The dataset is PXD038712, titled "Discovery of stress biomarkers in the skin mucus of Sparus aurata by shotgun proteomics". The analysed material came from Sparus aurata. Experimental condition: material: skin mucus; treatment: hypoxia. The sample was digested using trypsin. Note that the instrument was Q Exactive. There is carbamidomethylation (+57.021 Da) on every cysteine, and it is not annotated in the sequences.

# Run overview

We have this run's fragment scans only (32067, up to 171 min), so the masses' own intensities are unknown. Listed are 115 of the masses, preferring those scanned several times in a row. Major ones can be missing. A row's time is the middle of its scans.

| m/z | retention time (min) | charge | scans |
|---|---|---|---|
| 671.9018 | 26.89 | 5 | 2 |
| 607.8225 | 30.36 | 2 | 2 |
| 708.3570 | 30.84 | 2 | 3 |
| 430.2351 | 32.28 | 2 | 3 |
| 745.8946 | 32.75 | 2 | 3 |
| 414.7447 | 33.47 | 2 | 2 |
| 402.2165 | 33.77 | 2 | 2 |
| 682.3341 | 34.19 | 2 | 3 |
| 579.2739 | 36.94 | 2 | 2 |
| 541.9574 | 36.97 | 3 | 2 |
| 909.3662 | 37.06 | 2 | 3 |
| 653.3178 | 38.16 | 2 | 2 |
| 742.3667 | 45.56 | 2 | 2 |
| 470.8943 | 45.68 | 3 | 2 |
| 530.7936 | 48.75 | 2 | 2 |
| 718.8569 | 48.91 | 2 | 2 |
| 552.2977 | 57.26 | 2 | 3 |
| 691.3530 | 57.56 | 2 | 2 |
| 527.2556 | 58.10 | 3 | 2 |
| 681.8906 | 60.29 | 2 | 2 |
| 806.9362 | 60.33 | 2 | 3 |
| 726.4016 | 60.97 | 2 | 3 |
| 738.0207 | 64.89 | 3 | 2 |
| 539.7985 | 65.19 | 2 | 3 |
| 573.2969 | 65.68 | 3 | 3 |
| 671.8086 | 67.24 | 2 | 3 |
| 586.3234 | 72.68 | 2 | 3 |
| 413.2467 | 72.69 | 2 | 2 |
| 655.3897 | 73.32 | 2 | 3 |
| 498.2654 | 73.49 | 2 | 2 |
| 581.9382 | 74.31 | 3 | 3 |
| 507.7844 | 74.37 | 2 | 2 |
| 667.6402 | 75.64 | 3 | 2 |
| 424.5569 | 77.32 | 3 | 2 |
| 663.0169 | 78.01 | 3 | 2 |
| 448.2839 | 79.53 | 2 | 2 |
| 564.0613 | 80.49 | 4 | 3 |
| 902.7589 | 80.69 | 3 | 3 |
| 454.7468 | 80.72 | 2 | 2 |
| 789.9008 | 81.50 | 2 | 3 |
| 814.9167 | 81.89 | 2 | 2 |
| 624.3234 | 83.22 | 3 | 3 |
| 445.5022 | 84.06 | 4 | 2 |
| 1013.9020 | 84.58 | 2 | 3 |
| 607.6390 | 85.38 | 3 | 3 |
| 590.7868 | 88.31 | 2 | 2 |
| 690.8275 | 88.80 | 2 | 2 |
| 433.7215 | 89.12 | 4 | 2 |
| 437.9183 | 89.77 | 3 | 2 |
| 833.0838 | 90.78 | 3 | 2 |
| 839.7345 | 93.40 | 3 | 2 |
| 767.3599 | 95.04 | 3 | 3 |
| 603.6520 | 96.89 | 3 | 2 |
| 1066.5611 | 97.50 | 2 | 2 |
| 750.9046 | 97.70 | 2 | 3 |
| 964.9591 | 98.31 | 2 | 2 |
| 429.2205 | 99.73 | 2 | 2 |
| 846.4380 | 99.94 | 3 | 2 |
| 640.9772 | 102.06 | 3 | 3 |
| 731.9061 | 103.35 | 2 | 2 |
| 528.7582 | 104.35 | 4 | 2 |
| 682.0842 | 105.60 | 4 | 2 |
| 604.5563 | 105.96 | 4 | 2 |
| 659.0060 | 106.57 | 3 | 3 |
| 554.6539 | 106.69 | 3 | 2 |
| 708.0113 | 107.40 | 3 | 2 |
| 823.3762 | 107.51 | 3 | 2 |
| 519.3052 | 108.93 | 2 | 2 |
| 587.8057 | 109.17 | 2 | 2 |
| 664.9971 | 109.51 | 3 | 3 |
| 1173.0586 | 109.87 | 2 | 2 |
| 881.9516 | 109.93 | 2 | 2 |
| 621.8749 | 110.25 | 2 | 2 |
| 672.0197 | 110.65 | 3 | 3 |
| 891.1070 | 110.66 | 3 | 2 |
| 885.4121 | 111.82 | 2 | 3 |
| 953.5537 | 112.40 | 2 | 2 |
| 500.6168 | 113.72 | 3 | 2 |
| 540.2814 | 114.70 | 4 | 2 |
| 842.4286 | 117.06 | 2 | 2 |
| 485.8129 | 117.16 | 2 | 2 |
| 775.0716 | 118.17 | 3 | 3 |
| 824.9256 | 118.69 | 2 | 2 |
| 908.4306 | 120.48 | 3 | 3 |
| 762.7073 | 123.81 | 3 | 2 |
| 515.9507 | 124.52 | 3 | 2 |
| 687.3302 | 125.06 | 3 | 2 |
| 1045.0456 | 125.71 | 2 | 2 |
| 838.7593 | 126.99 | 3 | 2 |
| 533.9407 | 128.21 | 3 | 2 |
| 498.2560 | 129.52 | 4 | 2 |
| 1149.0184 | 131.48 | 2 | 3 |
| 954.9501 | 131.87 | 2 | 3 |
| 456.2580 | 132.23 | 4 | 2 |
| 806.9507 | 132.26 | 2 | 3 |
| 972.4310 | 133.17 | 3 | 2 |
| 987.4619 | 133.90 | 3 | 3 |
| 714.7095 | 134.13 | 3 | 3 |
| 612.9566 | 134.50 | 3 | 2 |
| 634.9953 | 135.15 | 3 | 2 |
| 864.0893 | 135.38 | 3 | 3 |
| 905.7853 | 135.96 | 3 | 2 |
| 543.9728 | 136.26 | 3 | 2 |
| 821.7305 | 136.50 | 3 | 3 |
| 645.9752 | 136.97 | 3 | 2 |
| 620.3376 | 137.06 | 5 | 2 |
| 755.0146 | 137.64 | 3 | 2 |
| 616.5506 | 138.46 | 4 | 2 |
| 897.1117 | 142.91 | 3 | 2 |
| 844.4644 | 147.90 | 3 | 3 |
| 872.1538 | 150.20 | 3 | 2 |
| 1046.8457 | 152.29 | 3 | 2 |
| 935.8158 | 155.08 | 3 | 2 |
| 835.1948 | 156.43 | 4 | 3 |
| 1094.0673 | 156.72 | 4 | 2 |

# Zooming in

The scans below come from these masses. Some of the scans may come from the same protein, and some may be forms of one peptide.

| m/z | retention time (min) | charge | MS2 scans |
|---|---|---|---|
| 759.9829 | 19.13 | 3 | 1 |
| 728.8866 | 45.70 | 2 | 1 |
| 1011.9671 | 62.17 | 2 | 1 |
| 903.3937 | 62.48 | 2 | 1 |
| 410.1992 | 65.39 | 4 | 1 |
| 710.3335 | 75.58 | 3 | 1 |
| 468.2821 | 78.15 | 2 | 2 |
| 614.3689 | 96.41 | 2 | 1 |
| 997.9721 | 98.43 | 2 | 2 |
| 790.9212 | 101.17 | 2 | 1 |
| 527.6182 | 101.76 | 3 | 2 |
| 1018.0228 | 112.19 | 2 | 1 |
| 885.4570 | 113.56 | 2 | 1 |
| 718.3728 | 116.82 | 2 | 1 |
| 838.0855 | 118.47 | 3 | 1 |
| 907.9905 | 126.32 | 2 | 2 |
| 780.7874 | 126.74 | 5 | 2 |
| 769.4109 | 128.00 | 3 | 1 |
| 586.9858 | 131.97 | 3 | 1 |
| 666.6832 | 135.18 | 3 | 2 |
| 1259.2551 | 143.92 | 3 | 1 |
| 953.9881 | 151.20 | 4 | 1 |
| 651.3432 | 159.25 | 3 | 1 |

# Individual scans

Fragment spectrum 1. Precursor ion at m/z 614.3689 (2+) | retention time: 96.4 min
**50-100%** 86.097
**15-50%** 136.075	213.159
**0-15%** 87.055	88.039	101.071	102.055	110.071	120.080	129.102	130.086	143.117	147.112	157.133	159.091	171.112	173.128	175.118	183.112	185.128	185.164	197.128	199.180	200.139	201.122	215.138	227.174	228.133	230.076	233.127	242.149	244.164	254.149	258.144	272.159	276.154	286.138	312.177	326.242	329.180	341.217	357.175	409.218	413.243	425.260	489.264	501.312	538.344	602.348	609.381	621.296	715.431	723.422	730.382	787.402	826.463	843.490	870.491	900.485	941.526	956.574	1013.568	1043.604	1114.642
Likeliest peptide: LASLQILNVEK
Conf.: almost certain, 99%
Protein: Leucine rich repeat and sterile alpha motif containing 1 (LRSAM1, A0A671V291)
Peak identities: 147.112 [y1 +K], 276.154 [y2 +E], 489.264 [y4 +NV], 602.348 [y5 +L], 715.431 [y6 +I], 843.490 [y7 +Q], 956.574 [y8 +L], 1043.604 [y9 +S], 1114.642 [y10 +A], 185.128 [b2 +LA], 272.159 [b3 +S], 129.102 [y1-H2O], 130.086 [y1-NH3], 258.144 [y2-H2O], 826.463 [y7-NH3], 413.243 [y7-H2O²⁺], 254.149 [b3-H2O], 157.133 [a2], 244.164 [a3], 173.128 [internal-SL-CO], 183.112 [internal-SL-H2O], 199.180 [internal-IL-CO], 200.139 [internal-LN-CO], 201.122 [internal-SL], 227.174 [internal-IL], 228.133 [internal-LN], 242.149 [internal-LQ], 329.180 [internal-SLQ], 341.217 [internal-ILN], 86.097 [L/I immonium], 87.055 [N immonium], 101.071 [Q immonium], 102.055 [E immonium]

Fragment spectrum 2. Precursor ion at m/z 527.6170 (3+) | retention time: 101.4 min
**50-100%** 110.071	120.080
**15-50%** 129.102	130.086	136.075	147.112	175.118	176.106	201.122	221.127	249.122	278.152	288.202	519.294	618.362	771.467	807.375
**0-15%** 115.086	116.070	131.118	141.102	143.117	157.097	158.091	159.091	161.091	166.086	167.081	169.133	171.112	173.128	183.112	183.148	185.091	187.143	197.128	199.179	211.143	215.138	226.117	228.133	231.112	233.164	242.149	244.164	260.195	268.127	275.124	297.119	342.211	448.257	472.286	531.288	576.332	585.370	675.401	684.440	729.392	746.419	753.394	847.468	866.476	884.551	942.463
Likeliest peptide: FTISPSTTQVAGIMK
Conf.: almost certain, 99%
Protein: F-actin-capping protein subunit alpha (CAPZA2, A0A671V8Q1)
Peak identities: 147.112 [y1 +K], 278.152 [y2 +M], 448.257 [y4 +GI], 519.294 [y5 +A], 618.362 [y6 +V], 746.419 [y7 +Q], 847.468 [y8 +T], 249.122 [b2 +FT], 129.102 [y1-H2O], 130.086 [y1-NH3], 729.392 [y7-NH3], 231.112 [b2-H2O], 221.127 [a2], 228.133 [internal-VAG], 242.149 [internal-AGI], 120.080 [F immonium]

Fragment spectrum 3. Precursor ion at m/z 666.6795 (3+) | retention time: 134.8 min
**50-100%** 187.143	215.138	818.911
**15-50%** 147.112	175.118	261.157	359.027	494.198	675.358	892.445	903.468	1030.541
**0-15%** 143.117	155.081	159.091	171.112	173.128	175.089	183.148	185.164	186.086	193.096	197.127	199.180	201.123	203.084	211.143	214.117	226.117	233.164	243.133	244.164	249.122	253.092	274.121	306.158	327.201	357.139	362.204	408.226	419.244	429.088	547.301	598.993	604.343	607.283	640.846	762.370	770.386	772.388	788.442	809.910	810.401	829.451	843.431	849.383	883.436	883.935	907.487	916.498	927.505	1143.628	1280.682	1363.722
Likeliest peptide: TLFPGSDHINQLQQIMR
Conf.: almost certain, 99%
Protein: mitogen-activated protein kinase (mapk14b, A0A671WKI9)
Peak identities: 175.118 [y1 +R], 306.158 [y2 +M], 419.244 [y3 +I], 547.301 [y4 +Q], 675.358 [y5 +Q], 788.442 [y6 +L], 916.498 [y7 +Q], 1030.541 [y8 +N], 1143.628 [y9 +I], 1280.682 [y10 +H], 640.846 [y10²⁺], 770.386 [y13²⁺ +GSD], 818.911 [y14²⁺ +P], 892.445 [y15²⁺ +F], 215.138 [b2 +TL], 362.204 [b3 +F], 809.910 [y14-H2O²⁺], 810.401 [y14-NH3²⁺], 883.436 [y15-H2O²⁺], 883.935 [y15-NH3²⁺], 197.127 [b2-H2O], 187.143 [a2], 155.081 [internal-PG], 233.164 [internal-LF-CO], 253.092 [internal-DH], 261.157 [internal-LF], 357.139 [internal-PGSD], 494.198 [internal-PGSDH], 607.283 [internal-PGSDHI]

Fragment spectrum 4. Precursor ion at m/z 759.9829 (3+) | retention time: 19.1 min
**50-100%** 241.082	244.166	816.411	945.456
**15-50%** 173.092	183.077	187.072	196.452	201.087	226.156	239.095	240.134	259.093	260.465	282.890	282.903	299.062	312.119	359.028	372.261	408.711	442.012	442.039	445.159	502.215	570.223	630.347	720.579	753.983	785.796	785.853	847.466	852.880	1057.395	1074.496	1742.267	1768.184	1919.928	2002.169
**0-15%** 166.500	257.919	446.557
Likeliest peptide: EAEEDKDEEEEEGEEEKPK
Conf.: highly likely, 90%
Protein: Serrate RNA effector molecule homolog (Arabidopsis) (SRRT, A0A671W934)
Peak identities: 244.166 [y2 +PK], 372.261 [y3 +K], 630.347 [y5 +EE], 816.411 [y7 +GE], 408.711 [y7²⁺], 945.456 [y8 +E], 1074.496 [y9 +E], 852.880 [y14²⁺], 201.087 [b2 +EA], 226.156 [y2-H2O], 183.077 [b2-H2O], 312.119 [b3-H2O], 1057.395 [b9-H2O], 173.092 [a2], 753.983 [p-H2O³⁺], 187.072 [internal-EG], 241.082 [internal-EE-H2O], 259.093 [internal-EE], 445.159 [internal-AEED], 502.215 [internal-EEDK]

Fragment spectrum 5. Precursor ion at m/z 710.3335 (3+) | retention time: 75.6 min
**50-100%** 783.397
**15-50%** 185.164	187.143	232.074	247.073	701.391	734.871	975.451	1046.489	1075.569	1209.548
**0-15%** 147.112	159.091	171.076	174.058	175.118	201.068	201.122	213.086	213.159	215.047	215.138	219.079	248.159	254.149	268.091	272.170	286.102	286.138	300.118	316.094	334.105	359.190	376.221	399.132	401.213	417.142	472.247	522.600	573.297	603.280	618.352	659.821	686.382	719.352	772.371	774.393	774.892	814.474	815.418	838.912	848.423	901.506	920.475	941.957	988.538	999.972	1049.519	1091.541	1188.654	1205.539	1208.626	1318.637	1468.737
Likeliest peptide: MDSTEPPYSQARFEEITK
Conf.: highly likely, 90%
Protein: Elongation factor 1-alpha (LOC115578802, A0A671YVJ2)
Peak identities: 147.112 [y1 +K], 248.159 [y2 +T], 1208.626 [y10], 1468.737 [y12 +PY], 734.871 [y12²⁺], 783.397 [y13²⁺ +P], 941.957 [y16²⁺ +STE], 247.073 [b2 +MD], 334.105 [b3 +S], 774.393 [y13-H2O²⁺], 774.892 [y13-NH3²⁺], 838.912 [y14-H2O²⁺], 316.094 [b3-H2O], 417.142 [b4-H2O], 219.079 [a2]

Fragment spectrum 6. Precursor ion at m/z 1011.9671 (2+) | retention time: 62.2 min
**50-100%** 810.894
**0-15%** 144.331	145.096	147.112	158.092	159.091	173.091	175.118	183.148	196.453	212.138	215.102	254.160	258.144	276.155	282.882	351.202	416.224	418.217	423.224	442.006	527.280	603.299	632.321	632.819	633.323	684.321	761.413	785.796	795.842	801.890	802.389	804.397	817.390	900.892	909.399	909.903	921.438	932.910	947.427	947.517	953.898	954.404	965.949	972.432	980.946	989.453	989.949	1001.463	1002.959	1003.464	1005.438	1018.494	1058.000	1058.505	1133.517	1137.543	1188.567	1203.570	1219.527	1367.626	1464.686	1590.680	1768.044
Likeliest peptide: EASDPRPHDVDGSLEGWR
Conf.: highly likely, 90%
Protein: F-actin-capping protein subunit alpha (CAPZA2, A0A671V8Q1)
Peak identities: 175.118 [y1 +R], 418.217 [y3 +GW], 804.397 [y7], 1018.494 [y9 +VD], 1133.517 [y10 +D], 1367.626 [y12 +PH], 684.321 [y12²⁺], 810.894 [y14²⁺ +PR], 1005.438 [b9], 1219.527 [b11 +VD], 158.092 [y1-NH3], 1001.463 [y9-NH3], 801.890 [y14-H2O²⁺], 802.389 [y14-NH3²⁺], 173.091 [a2], 1002.959 [p-H2O²⁺], 215.102 [internal-DV], 254.160 [internal-PR], 258.144 [internal-GSL], 603.299 [internal-PRPHD], 159.091 [W immonium], 1003.464 [p-H2O²⁺ isotope]

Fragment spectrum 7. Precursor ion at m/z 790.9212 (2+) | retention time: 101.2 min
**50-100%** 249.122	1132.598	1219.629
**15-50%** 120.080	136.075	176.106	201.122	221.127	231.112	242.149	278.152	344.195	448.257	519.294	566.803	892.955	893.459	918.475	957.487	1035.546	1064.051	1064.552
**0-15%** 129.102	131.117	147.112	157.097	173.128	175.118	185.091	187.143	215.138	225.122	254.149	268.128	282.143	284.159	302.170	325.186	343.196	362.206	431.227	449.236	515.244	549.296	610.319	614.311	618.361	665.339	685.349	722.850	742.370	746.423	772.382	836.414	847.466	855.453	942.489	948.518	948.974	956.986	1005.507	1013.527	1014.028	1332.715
Same neutral mass as scan 2, at another charge and at about the same time. Shared peaks include that scan's b2, y1, y2, y4, y5, y6, y7 and y8.
Likeliest peptide: FTISPSTTQVAGIMK
Conf.: almost certain, 99%
Protein: F-actin-capping protein subunit alpha (CAPZA2, A0A671V8Q1)
Peak identities: 147.112 [y1 +K], 278.152 [y2 +M], 448.257 [y4 +GI], 519.294 [y5 +A], 618.361 [y6 +V], 746.423 [y7 +Q], 847.466 [y8 +T], 948.518 [y9 +T], 1035.546 [y10 +S], 1132.598 [y11 +P], 566.803 [y11²⁺], 1219.629 [y12 +S], 610.319 [y12²⁺], 1332.715 [y13 +I], 249.122 [b2 +FT], 362.206 [b3 +I], 449.236 [b4 +S], 129.102 [y1-H2O], 231.112 [b2-H2O], 344.195 [b3-H2O], 431.227 [b4-H2O], 221.127 [a2], 157.097 [internal-SP-CO], 173.128 [internal-IS-CO], 185.091 [internal-SP], 187.143 [internal-TI-CO], 201.122 [internal-IS], 215.138 [internal-TI], 242.149 [internal-AGI], 284.159 [internal-TIS-H2O], 302.170 [internal-TIS], 515.244 [internal-PSTTQ], 614.311 [internal-PSTTQV], 120.080 [F immonium]

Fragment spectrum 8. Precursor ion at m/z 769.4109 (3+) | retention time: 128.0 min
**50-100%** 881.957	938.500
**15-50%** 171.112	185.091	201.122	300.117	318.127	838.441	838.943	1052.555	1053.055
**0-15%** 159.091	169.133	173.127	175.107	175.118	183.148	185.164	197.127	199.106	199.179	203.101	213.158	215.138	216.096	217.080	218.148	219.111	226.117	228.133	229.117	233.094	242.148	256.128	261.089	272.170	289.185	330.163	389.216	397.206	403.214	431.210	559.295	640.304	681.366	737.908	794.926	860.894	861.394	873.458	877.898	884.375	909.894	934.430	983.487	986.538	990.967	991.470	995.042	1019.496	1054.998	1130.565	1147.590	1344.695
Likeliest peptide: TTDLLSSNLTIFSLNSGRNPR
Conf.: almost certain, 99%
Protein: Proteasome subunit beta (LOC115579010, A0A671XE49)
Peak identities: 175.118 [y1 +R], 272.170 [y2 +P], 1147.590 [y10], 681.366 [y12²⁺ +TI], 737.908 [y13²⁺ +L], 794.926 [y14²⁺ +N], 838.441 [y15²⁺ +S], 881.957 [y16²⁺ +S], 938.500 [y17²⁺ +L], 995.042 [y18²⁺ +L], 1052.555 [y19²⁺ +D], 203.101 [b2 +TT], 318.127 [b3 +D], 431.210 [b4 +L], 983.487 [y9-NH3], 1130.565 [y10-NH3], 1344.695 [y12-NH3], 185.091 [b2-H2O], 300.117 [b3-H2O], 175.107 [a2], 403.214 [a4], 173.127 [internal-LS-CO], 197.127 [internal-LT-H2O], 201.122 [internal-LS], 215.138 [internal-LT], 217.080 [internal-TD], 228.133 [internal-NL], 229.117 [internal-DL], 330.163 [internal-TDL], 838.943 [y15²⁺ isotope], 1053.055 [y19²⁺ isotope]

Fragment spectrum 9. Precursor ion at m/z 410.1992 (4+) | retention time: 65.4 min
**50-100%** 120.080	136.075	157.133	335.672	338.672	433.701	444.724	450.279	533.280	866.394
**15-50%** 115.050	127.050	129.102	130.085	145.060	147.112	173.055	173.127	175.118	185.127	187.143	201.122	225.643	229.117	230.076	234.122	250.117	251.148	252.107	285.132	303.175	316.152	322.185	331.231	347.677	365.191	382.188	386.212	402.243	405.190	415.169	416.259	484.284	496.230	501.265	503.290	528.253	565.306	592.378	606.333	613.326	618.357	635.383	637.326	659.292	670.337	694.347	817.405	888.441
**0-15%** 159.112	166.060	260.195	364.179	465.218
Likeliest peptide: MLHNYIGDEDFRK
Conf.: almost certain, 99%
Protein: Aminopeptidase (NPEPPS, A0A671TTU8)
Peak identities: 147.112 [y1 +K], 450.279 [y3 +FR], 225.643 [y3²⁺], 565.306 [y4 +D], 694.347 [y5 +E], 347.677 [y5²⁺], 405.190 [y6²⁺ +D], 866.394 [y7 +G], 433.701 [y7²⁺], 465.218 [y11³⁺], 382.188 [b3 +MLH], 496.230 [b4 +N], 659.292 [b5 +Y], 129.102 [y1-H2O], 130.085 [y1-NH3], 338.672 [y5-H2O²⁺], 364.179 [b3-H2O], 365.191 [internal-LHN], 415.169 [internal-HNY], 528.253 [internal-LHNY], 120.080 [F immonium], 136.075 [Y immonium]
Looks chimeric with: GGDIAFHFNPR, charge 3, m/z 410.87; its peaks: 115.050 [b2], 175.118 [y1], 230.076 [b3], 386.212 [y3], 533.280 [y4], 670.337 [y5], 817.405 [y6], 888.441 [y7]

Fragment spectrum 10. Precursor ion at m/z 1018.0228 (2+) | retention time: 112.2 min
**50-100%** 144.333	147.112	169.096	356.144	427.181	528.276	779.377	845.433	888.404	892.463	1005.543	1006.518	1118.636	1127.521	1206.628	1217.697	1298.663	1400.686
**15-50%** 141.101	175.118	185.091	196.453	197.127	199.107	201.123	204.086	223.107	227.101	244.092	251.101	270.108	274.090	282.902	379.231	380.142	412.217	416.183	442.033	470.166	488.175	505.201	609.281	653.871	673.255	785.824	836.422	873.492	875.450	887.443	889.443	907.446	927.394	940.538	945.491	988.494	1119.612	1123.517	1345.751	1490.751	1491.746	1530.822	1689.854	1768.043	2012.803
Likeliest peptide: GADNFNAQVIILNHPGQIN
Conf.: almost certain, 99%
Protein: Elongation factor 1-alpha (LOC115578802, A0A671YVJ2)
Peak identities: 528.276 [y5], 779.377 [y7 +NH], 892.463 [y8 +L], 1005.543 [y9 +I], 1118.636 [y10 +I], 1217.697 [y11 +V], 1345.751 [y12 +Q], 1530.822 [y14 +NA], 244.092 [b3 +GAD], 505.201 [b5 +NF], 488.175 [b5-NH3], 673.255 [b7-NH3]

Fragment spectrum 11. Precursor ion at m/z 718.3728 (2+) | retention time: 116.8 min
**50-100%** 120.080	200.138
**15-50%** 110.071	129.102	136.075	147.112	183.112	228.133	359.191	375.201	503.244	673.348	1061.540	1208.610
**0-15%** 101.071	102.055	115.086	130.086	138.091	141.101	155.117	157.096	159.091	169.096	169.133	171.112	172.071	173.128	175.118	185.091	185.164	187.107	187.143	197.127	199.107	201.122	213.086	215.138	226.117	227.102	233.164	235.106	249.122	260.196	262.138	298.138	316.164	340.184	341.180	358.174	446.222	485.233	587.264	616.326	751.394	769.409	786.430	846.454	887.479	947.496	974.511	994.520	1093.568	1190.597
Likeliest peptide: NLFSSTLGLGSPDK
Conf.: almost certain, 99%
Protein: NAD-dependent protein deacetylase (SIRT2, A0A1P7XN06)
Peak identities: 147.112 [y1 +K], 262.138 [y2 +D], 359.191 [y3 +P], 446.222 [y4 +S], 503.244 [y5 +G], 616.326 [y6 +L], 673.348 [y7 +G], 786.430 [y8 +L], 887.479 [y9 +T], 974.511 [y10 +S], 1061.540 [y11 +S], 1208.610 [y12 +F], 228.133 [b2 +NL], 375.201 [b3 +F], 129.102 [y1-H2O], 130.086 [y1-NH3], 341.180 [y3-H2O], 485.233 [y5-H2O], 769.409 [y8-NH3], 1190.597 [y12-H2O], 358.174 [b3-NH3], 200.138 [a2], 157.096 [internal-SP-CO], 171.112 [internal-LG], 185.091 [internal-SP], 187.143 [internal-TL-CO], 197.127 [internal-TL-H2O], 213.086 [internal-PD], 215.138 [internal-TL], 235.106 [internal-FS], 120.080 [F immonium]

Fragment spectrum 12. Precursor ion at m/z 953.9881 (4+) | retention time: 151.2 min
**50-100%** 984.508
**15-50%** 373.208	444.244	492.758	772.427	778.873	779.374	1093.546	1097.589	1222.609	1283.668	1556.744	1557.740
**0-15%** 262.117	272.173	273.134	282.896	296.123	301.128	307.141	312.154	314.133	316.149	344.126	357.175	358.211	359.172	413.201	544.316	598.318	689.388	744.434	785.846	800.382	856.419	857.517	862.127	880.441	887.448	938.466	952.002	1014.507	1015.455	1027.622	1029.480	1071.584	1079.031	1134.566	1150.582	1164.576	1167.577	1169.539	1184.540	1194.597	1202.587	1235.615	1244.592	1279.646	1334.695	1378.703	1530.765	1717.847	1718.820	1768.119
Likeliest peptide: none found

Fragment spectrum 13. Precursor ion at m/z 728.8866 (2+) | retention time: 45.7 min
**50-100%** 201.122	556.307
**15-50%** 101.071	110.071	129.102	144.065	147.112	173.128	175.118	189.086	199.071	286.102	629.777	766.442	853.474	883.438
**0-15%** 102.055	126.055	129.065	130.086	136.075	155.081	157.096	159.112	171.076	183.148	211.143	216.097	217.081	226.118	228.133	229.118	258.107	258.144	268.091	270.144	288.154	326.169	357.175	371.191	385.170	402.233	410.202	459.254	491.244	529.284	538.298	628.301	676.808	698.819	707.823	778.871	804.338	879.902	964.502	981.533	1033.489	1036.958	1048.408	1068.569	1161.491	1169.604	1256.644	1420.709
Likeliest peptide: SLSTSQSPLPGPSAK
Conf.: almost certain, 99%
Protein: Craniofacial development protein 1 (cfdp1, A0A671Y5V9)
Peak identities: 147.112 [y1 +K], 402.233 [y4 +PSA], 459.254 [y5 +G], 556.307 [y6 +P], 766.442 [y8 +PL], 853.474 [y9 +S], 981.533 [y10 +Q], 1068.569 [y11 +S], 1169.604 [y12 +T], 1256.644 [y13 +S], 201.122 [b2 +SL], 288.154 [b3 +S], 129.102 [y1-H2O], 130.086 [y1-NH3], 538.298 [y6-H2O], 964.502 [y10-NH3], 270.144 [b3-H2O], 371.191 [b4-H2O], 173.128 [a2], 155.081 [internal-PG], 171.076 [internal-ST-H2O], 183.148 [internal-PL-CO], 189.086 [internal-ST], 211.143 [internal-PL], 216.097 [internal-SQ], 410.202 [internal-PGPSA], 101.071 [Q immonium]

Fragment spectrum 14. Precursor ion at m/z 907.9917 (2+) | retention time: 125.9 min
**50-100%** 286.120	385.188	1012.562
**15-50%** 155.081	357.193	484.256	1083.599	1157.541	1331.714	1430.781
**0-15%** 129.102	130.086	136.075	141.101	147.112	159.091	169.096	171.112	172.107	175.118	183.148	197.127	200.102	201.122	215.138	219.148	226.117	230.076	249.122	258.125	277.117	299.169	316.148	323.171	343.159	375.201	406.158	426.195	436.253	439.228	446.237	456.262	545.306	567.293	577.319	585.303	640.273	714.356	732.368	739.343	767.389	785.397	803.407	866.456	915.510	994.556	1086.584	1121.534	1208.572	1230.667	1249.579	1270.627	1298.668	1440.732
Likeliest peptide: PGMVVTFAPPQLTTEVK
Conf.: almost certain, 99%
Protein: Elongation factor 1-alpha (LOC115578802, A0A671YVJ2)
Peak identities: 147.112 [y1 +K], 577.319 [y5], 915.510 [y8 +PQL], 1012.562 [y9 +P], 1083.599 [y10 +A], 1230.667 [y11 +F], 1331.714 [y12 +T], 1430.781 [y13 +V], 155.081 [b2 +PG], 286.120 [b3 +M], 385.188 [b4 +V], 484.256 [b5 +V], 585.303 [b6 +T], 732.368 [b7 +F], 803.407 [b8 +A], 129.102 [y1-H2O], 130.086 [y1-NH3], 994.556 [y9-H2O], 567.293 [b6-H2O], 714.356 [b7-H2O], 785.397 [b8-H2O], 258.125 [a3], 357.193 [a4], 456.262 [a5], 141.101 [internal-AP-CO], 169.096 [internal-AP], 197.127 [internal-LT-H2O], 201.122 [internal-VT], 215.138 [internal-LT], 226.117 [internal-PQ], 249.122 [internal-TF], 323.171 [internal-PPQ], 436.253 [internal-PPQL]

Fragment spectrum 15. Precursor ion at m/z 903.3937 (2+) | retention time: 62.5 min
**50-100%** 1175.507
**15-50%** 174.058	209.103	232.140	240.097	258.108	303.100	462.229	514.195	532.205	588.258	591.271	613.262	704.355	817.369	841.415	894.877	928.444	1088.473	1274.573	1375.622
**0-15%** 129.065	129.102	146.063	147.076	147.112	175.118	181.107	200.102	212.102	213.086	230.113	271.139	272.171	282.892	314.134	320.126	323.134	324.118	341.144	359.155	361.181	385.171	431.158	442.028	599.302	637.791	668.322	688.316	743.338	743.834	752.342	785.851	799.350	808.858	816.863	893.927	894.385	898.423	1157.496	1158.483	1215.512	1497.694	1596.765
Likeliest peptide: (ac)-MEQTVSCSHLETEGR
Conf.: almost certain, 99%
Protein: B30.2/SPRY domain-containing protein (A0A671YXH8)
Peak identities: 175.118 [y1 +R], 232.140 [y2 +G], 361.181 [y3 +E], 462.229 [y4 +T], 591.271 [y5 +E], 704.355 [y6 +L], 841.415 [y7 +H], 928.444 [y8 +S], 1088.473 [y9 +C], 1175.507 [y10 +S], 588.258 [y10²⁺], 1274.573 [y11 +V], 637.791 [y11²⁺], 1375.622 [y12 +T], 688.316 [y12²⁺], 752.342 [y13²⁺ +Q], 816.863 [y14²⁺ +E], 174.058 [b1 +(ac)-M], 303.100 [b2 +E], 431.158 [b3 +Q], 532.205 [b4 +T], 1215.512 [b10], 1157.496 [y10-H2O], 1158.483 [y10-NH3], 743.338 [y13-H2O²⁺], 743.834 [y13-NH3²⁺], 514.195 [b4-H2O], 613.262 [b5-H2O], 146.063 [a1], 894.385 [p-H2O²⁺], 894.877 [p-NH3²⁺], 212.102 [internal-QT-H2O], 230.113 [internal-QT], 240.097 [internal-EQ-H2O], 258.108 [internal-EQ], 341.144 [internal-EQT-H2O], 359.155 [internal-EQT]

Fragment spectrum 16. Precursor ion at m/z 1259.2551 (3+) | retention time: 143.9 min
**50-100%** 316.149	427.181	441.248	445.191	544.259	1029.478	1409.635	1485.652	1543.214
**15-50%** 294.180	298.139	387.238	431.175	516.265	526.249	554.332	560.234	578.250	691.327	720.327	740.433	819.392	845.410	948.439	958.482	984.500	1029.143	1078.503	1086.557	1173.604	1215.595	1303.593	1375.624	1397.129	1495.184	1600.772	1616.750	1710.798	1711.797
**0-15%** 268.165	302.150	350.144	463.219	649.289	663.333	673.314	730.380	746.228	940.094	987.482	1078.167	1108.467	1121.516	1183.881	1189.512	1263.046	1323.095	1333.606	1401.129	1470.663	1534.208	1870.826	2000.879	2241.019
Likeliest peptide: DISEVFPGIPDHLDAAVECPKPECDEDSVIFFK
Conf.: almost certain, 99%
Protein: Hemopexin (hpxa, A0A671W147)
Peak identities: 294.180 [y2 +FK], 441.248 [y3 +F], 554.332 [y4 +I], 740.433 [y6 +SV], 984.500 [y8 +ED], 1485.652 [y12], 1710.798 [y14 +PK], 1870.826 [y15 +C], 2241.019 [y19], 1303.593 [y22²⁺ +HLD], 1409.635 [y24²⁺ +PD], 1543.214 [y27²⁺ +PGI], 1616.750 [y28²⁺ +F], 316.149 [b3 +DIS], 445.191 [b4 +E], 544.259 [b5 +V], 691.327 [b6 +F], 958.482 [b9 +PGI], 1401.129 [y24-NH3²⁺], 1534.208 [y27-H2O²⁺], 298.139 [b3-H2O], 427.181 [b4-H2O], 526.249 [b5-H2O], 673.314 [b6-H2O], 516.265 [a5], 663.333 [a6], 268.165 [internal-PGI], 302.150 [internal-FPG], 350.144 [internal-PDH], 431.175 [internal-EDSV], 463.219 [internal-SEVF], 649.289 [internal-PDHLDA], 746.228 [internal-PECDED], 1711.797 [y14 isotope]

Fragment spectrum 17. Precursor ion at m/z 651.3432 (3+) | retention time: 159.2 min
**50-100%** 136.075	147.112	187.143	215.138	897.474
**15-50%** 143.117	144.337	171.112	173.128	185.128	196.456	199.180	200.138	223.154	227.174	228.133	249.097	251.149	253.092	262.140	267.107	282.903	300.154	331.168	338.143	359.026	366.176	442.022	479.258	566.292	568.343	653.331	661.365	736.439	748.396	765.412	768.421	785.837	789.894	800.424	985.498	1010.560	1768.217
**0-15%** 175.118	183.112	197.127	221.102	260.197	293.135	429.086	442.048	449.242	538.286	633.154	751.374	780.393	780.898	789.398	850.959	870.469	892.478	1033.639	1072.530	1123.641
Likeliest peptide: DHLLSISLSGYINYLDK via the M+1 peak
Conf.: highly likely, 90%
Peak identities: 147.112 [y1 +K], 262.140 [y2 +D], 538.286 [y4 +YL], 765.412 [y6 +IN], 985.498 [y8 +GY], 1072.530 [y9 +S], 253.092 [b2 +DH], 366.176 [b3 +L], 479.258 [b4 +L], 566.292 [b5 +S], 661.365 [b6-H2O], 748.396 [b7-H2O], 780.393 [b14-NH3²⁺], 136.075 [Y immonium], 780.898 [b14-NH3²⁺ isotope]

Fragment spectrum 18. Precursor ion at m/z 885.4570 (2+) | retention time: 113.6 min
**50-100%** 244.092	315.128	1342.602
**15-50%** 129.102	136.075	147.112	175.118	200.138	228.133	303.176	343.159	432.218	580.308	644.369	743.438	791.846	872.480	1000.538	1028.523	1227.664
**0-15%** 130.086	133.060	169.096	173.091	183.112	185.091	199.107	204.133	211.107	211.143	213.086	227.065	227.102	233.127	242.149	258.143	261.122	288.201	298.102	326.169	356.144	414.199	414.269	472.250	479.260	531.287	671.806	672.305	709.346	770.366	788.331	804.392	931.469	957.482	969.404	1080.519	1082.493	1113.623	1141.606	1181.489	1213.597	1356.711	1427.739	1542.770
Likeliest peptide: NLDAENLQEVLVEQR
Conf.: almost certain, 99%
Protein: Leucine rich repeat and sterile alpha motif containing 1 (LRSAM1, A0A671V291)
Peak identities: 175.118 [y1 +R], 303.176 [y2 +Q], 432.218 [y3 +E], 531.287 [y4 +V], 644.369 [y5 +L], 743.438 [y6 +V], 872.480 [y7 +E], 1000.538 [y8 +Q], 1113.623 [y9 +L], 1227.664 [y10 +N], 1356.711 [y11 +E], 1427.739 [y12 +A], 1542.770 [y13 +D], 228.133 [b2 +NL], 343.159 [b3 +D], 414.199 [b4 +A], 770.366 [b7 +ENL], 211.107 [b2-NH3], 200.138 [a2], 315.128 [internal-AEN]

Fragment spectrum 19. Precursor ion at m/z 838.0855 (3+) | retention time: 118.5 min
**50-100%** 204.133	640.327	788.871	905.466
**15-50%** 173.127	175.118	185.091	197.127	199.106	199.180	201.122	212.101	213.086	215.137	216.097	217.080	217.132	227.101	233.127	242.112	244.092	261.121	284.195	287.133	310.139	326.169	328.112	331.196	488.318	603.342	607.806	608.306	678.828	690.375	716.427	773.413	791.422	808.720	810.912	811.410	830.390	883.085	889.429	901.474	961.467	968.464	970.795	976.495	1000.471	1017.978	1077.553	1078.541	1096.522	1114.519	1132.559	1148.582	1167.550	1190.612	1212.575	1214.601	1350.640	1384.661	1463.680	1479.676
Likeliest peptide: LLGMNETSATITMATANTSSQAIGK via the M+1 peak
Conf.: highly likely, 90%
Protein: AP-3 complex subunit beta (AP3B1, A0A671V2W2)
Peak identities: 204.133 [y2 +GK], 603.342 [y6], 690.375 [y7 +S], 791.422 [y8 +T], 905.466 [y9 +N], 976.495 [y10 +A], 1077.553 [y11 +T], 1148.582 [y12 +A], 1114.519 [y22²⁺], 284.195 [b3 +LLG], 773.413 [y8-H2O], 1000.471 [b10-H2O], 1214.601 [b12-H2O], 199.180 [a2], 287.133 [internal-TAN]

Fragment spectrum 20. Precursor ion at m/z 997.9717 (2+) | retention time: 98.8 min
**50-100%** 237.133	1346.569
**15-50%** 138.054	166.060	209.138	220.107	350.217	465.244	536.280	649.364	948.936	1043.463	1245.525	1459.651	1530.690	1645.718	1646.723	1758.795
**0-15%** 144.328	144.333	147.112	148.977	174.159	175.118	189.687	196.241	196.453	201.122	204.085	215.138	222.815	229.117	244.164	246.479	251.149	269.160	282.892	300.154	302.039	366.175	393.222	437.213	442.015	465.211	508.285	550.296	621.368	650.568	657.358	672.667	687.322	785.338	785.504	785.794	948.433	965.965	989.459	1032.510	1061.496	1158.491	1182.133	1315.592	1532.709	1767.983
Likeliest peptide: VHLDAITSDNAGNMYAFR
Conf.: almost certain, 99%
Protein: Hemopexin (hpxa, A0A671W147)
Peak identities: 175.118 [y1 +R], 393.222 [y3 +AF], 687.322 [y5 +MY], 1043.463 [y9], 1158.491 [y10 +D], 1245.525 [y11 +S], 1346.569 [y12 +T], 1459.651 [y13 +I], 1530.690 [y14 +A], 1645.718 [y15 +D], 1758.795 [y16 +L], 948.433 [y17²⁺ +H], 237.133 [b2 +VH], 350.217 [b3 +L], 465.244 [b4 +D], 536.280 [b5 +A], 649.364 [b6 +I], 209.138 [a2], 508.285 [a5], 621.368 [a6], 989.459 [p-NH3²⁺], 201.122 [internal-LD-CO], 215.138 [internal-IT], 229.117 [internal-LD], 251.149 [internal-HL], 300.154 [internal-LDA], 366.175 [internal-HLD], 437.213 [internal-HLDA], 948.936 [y17²⁺ isotope], 1646.723 [y15 isotope]

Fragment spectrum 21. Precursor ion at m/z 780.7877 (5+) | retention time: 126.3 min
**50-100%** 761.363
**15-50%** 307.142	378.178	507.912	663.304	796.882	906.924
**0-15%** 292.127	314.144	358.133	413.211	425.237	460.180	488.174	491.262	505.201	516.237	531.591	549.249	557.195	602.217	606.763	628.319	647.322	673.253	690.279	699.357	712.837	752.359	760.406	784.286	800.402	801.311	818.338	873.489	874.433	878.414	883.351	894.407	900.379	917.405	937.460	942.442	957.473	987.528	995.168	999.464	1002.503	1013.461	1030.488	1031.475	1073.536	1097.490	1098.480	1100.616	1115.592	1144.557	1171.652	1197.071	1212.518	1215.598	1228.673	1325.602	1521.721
Likeliest peptide: GADNFNAQVIILNHPGQINAGYAPVLDCHTAHIACK
Conf.: almost certain, 99%
Protein: Elongation factor 1-alpha (LOC115578802, A0A671YVJ2)
Peak identities: 307.142 [y2 +CK], 378.178 [y3 +A], 491.262 [y4 +I], 628.319 [y5 +H], 699.357 [y6 +A], 800.402 [y7 +T], 937.460 [y8 +H], 1097.490 [y9 +C], 549.249 [y9²⁺], 1212.518 [y10 +D], 606.763 [y10²⁺], 1325.602 [y11 +L], 663.304 [y11²⁺], 712.837 [y12²⁺ +V], 1521.721 [y13 +P], 761.363 [y13²⁺], 507.912 [y13³⁺], 796.882 [y14²⁺ +A], 531.591 [y14³⁺], 878.414 [y15²⁺ +Y], 906.924 [y16²⁺ +G], 942.442 [y17²⁺ +A], 999.464 [y18²⁺ +N], 1197.071 [y22²⁺], 957.473 [y26³⁺], 995.168 [y27³⁺ +I], 358.133 [b4], 505.201 [b5 +F], 690.279 [b7 +NA], 818.338 [b8 +Q], 917.405 [b9 +V], 1030.488 [b10 +I], 752.359 [y13-H2O²⁺], 488.174 [b5-NH3], 602.217 [b6-NH3], 673.253 [b7-NH3], 801.311 [b8-NH3], 900.379 [b9-NH3], 1013.461 [b10-NH3], 292.127 [internal-AGY], 314.144 [internal-NAQ], 413.211 [internal-NAQV], 425.237 [internal-PVLD]

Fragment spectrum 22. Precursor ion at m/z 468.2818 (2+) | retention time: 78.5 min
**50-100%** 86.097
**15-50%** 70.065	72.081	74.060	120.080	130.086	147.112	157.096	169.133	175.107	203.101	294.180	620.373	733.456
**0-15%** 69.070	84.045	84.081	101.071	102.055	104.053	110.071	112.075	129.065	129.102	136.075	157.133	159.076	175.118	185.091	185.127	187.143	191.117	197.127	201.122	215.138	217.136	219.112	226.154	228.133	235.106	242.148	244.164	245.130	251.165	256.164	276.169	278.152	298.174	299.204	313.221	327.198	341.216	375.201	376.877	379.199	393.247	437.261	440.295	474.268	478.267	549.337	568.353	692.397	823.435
Likeliest peptide: TTIAGVVFK
Conf.: almost certain, 99%
Protein: Proteasome subunit beta (LOC115579010, A0A671XE49)
Peak identities: 147.112 [y1 +K], 294.180 [y2 +F], 393.247 [y3 +V], 549.337 [y5 +GV], 620.373 [y6 +A], 733.456 [y7 +I], 203.101 [b2 +TT], 129.102 [y1-H2O], 130.086 [y1-NH3], 276.169 [y2-H2O], 185.091 [b2-H2O], 298.174 [b3-H2O], 74.060 [a1], 175.107 [a2], 101.071 [internal-AG-CO], 129.065 [internal-AG], 157.096 [internal-GV], 157.133 [internal-IA-CO], 185.127 [internal-IA], 187.143 [internal-TI-CO], 197.127 [internal-TI-H2O], 215.138 [internal-TI], 228.133 [internal-AGV], 242.148 [internal-IAG], 256.164 [internal-GVV], 341.216 [internal-IAGV], 72.081 [V immonium], 84.081 [K-NH3 immonium], 86.097 [L/I immonium], 120.080 [F immonium]

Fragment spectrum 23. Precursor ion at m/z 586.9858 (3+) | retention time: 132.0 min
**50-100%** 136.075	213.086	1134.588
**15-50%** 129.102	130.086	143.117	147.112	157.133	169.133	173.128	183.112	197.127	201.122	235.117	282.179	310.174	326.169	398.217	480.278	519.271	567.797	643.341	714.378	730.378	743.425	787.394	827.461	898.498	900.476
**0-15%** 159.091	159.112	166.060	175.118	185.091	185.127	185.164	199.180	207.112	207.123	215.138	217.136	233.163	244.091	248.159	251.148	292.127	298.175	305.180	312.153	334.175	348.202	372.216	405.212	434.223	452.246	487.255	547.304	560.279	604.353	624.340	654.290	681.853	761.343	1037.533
Likeliest peptide: LSVPDIPHIATYFGTK
Conf.: almost certain, 99%
Protein: Multiple inositol polyphosphate phosphatase 1 (MINPP1, A0A671XJ46)
Peak identities: 147.112 [y1 +K], 248.159 [y2 +T], 305.180 [y3 +G], 452.246 [y4 +F], 787.394 [y7 +ATY], 900.476 [y8 +I], 1037.533 [y9 +H], 519.271 [y9²⁺], 1134.588 [y10 +P], 567.797 [y10²⁺], 624.340 [y11²⁺ +I], 681.853 [y12²⁺ +D], 730.378 [y13²⁺ +P], 487.255 [y13³⁺], 201.122 [b2 +LS], 129.102 [y1-H2O], 130.086 [y1-NH3], 183.112 [b2-H2O], 282.179 [b3-H2O], 173.128 [a2], 157.133 [internal-IA-CO], 169.133 [internal-VP-CO], 185.091 [internal-PD-CO], 185.127 [internal-IA], 197.127 [internal-VP], 207.123 [internal-PH-CO], 213.086 [internal-PD], 235.117 [internal-PH], 251.148 [internal-HI], 312.153 [internal-VPD], 326.169 [internal-PDI], 348.202 [internal-IPH], 560.279 [internal-PDIPH], 136.075 [Y immonium]

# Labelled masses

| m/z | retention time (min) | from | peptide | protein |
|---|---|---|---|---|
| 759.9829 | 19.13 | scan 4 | EAEEDKDEEEEEGEEEKPK | SRRT |
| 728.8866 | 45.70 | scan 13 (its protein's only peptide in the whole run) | SLSTSQSPLPGPSAK | cfdp1 (rests on one peptide) |
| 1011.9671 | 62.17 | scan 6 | EASDPRPHDVDGSLEGWR | CAPZA2 |
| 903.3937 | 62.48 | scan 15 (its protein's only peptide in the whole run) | (ac)-MEQTVSCSHLETEGR | B30.2/SPRY domain-containing protein (A0A671YXH8) (rests on one peptide) |
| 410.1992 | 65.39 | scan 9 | MLHNYIGDEDFRK | NPEPPS |
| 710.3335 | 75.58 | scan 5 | MDSTEPPYSQARFEEITK | Elongation factor 1-alpha (A0A671YVJ2) |
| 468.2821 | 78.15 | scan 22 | TTIAGVVFK | Proteasome subunit beta (A0A671XE49) |
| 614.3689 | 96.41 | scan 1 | LASLQILNVEK | LRSAM1 |
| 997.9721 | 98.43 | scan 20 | VHLDAITSDNAGNMYAFR | hpxa |
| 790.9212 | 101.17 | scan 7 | FTISPSTTQVAGIMK | CAPZA2 |
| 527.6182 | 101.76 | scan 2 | FTISPSTTQVAGIMK | CAPZA2 |
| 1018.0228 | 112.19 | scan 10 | GADNFNAQVIILNHPGQIN | Elongation factor 1-alpha (A0A671YVJ2) |
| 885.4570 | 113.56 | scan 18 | NLDAENLQEVLVEQR | LRSAM1 |
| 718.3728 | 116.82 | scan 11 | NLFSSTLGLGSPDK | SIRT2 |
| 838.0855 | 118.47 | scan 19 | LLGMNETSATITMATANTSSQAIGK via the M+1 peak | AP3B1 |
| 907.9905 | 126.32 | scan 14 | PGMVVTFAPPQLTTEVK | Elongation factor 1-alpha (A0A671YVJ2) |
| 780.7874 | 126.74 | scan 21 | GADNFNAQVIILNHPGQINAGYAPVLDCHTAHIACK | Elongation factor 1-alpha (A0A671YVJ2) |
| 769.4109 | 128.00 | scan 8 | TTDLLSSNLTIFSLNSGRNPR | Proteasome subunit beta (A0A671XE49) |
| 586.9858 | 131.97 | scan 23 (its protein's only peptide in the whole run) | LSVPDIPHIATYFGTK | MINPP1 (rests on one peptide) |
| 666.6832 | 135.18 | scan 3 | TLFPGSDHINQLQQIMR | mapk14b |
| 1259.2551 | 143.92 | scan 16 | DISEVFPGIPDHLDAAVECPKPECDEDSVIFFK | hpxa |
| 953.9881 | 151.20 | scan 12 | unknown | - |
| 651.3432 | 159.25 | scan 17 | DHLLSISLSGYINYLDK via the M+1 peak | - |

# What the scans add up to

- Scans 1 and 18: 2 peptides of Leucine rich repeat and sterile alpha motif containing 1 (LRSAM1, A0A671V291). These scans cover residues 103-113 and 486-500 of its 732 residues.
- Scans 2, 6 and 7: 2 peptides of F-actin-capping protein subunit alpha (CAPZA2, A0A671V8Q1). These scans cover residues 120-137 and 195-209 of its 302 residues.
- Scans 5, 10, 14 and 21: 4 peptides of Elongation factor 1-alpha (LOC115578802, A0A671YVJ2). These scans cover residues 155-172, 274-290 and 336-371 of its 462 residues.
- Scans 8 and 22: 2 peptides of Proteasome subunit beta (LOC115579010, A0A671XE49). These scans cover residues 42-50 and 96-116 of its 275 residues.
- Scans 16 and 20: 2 peptides of Hemopexin (hpxa, A0A671W147). These scans cover residues 121-153 and 239-256 of its 425 residues.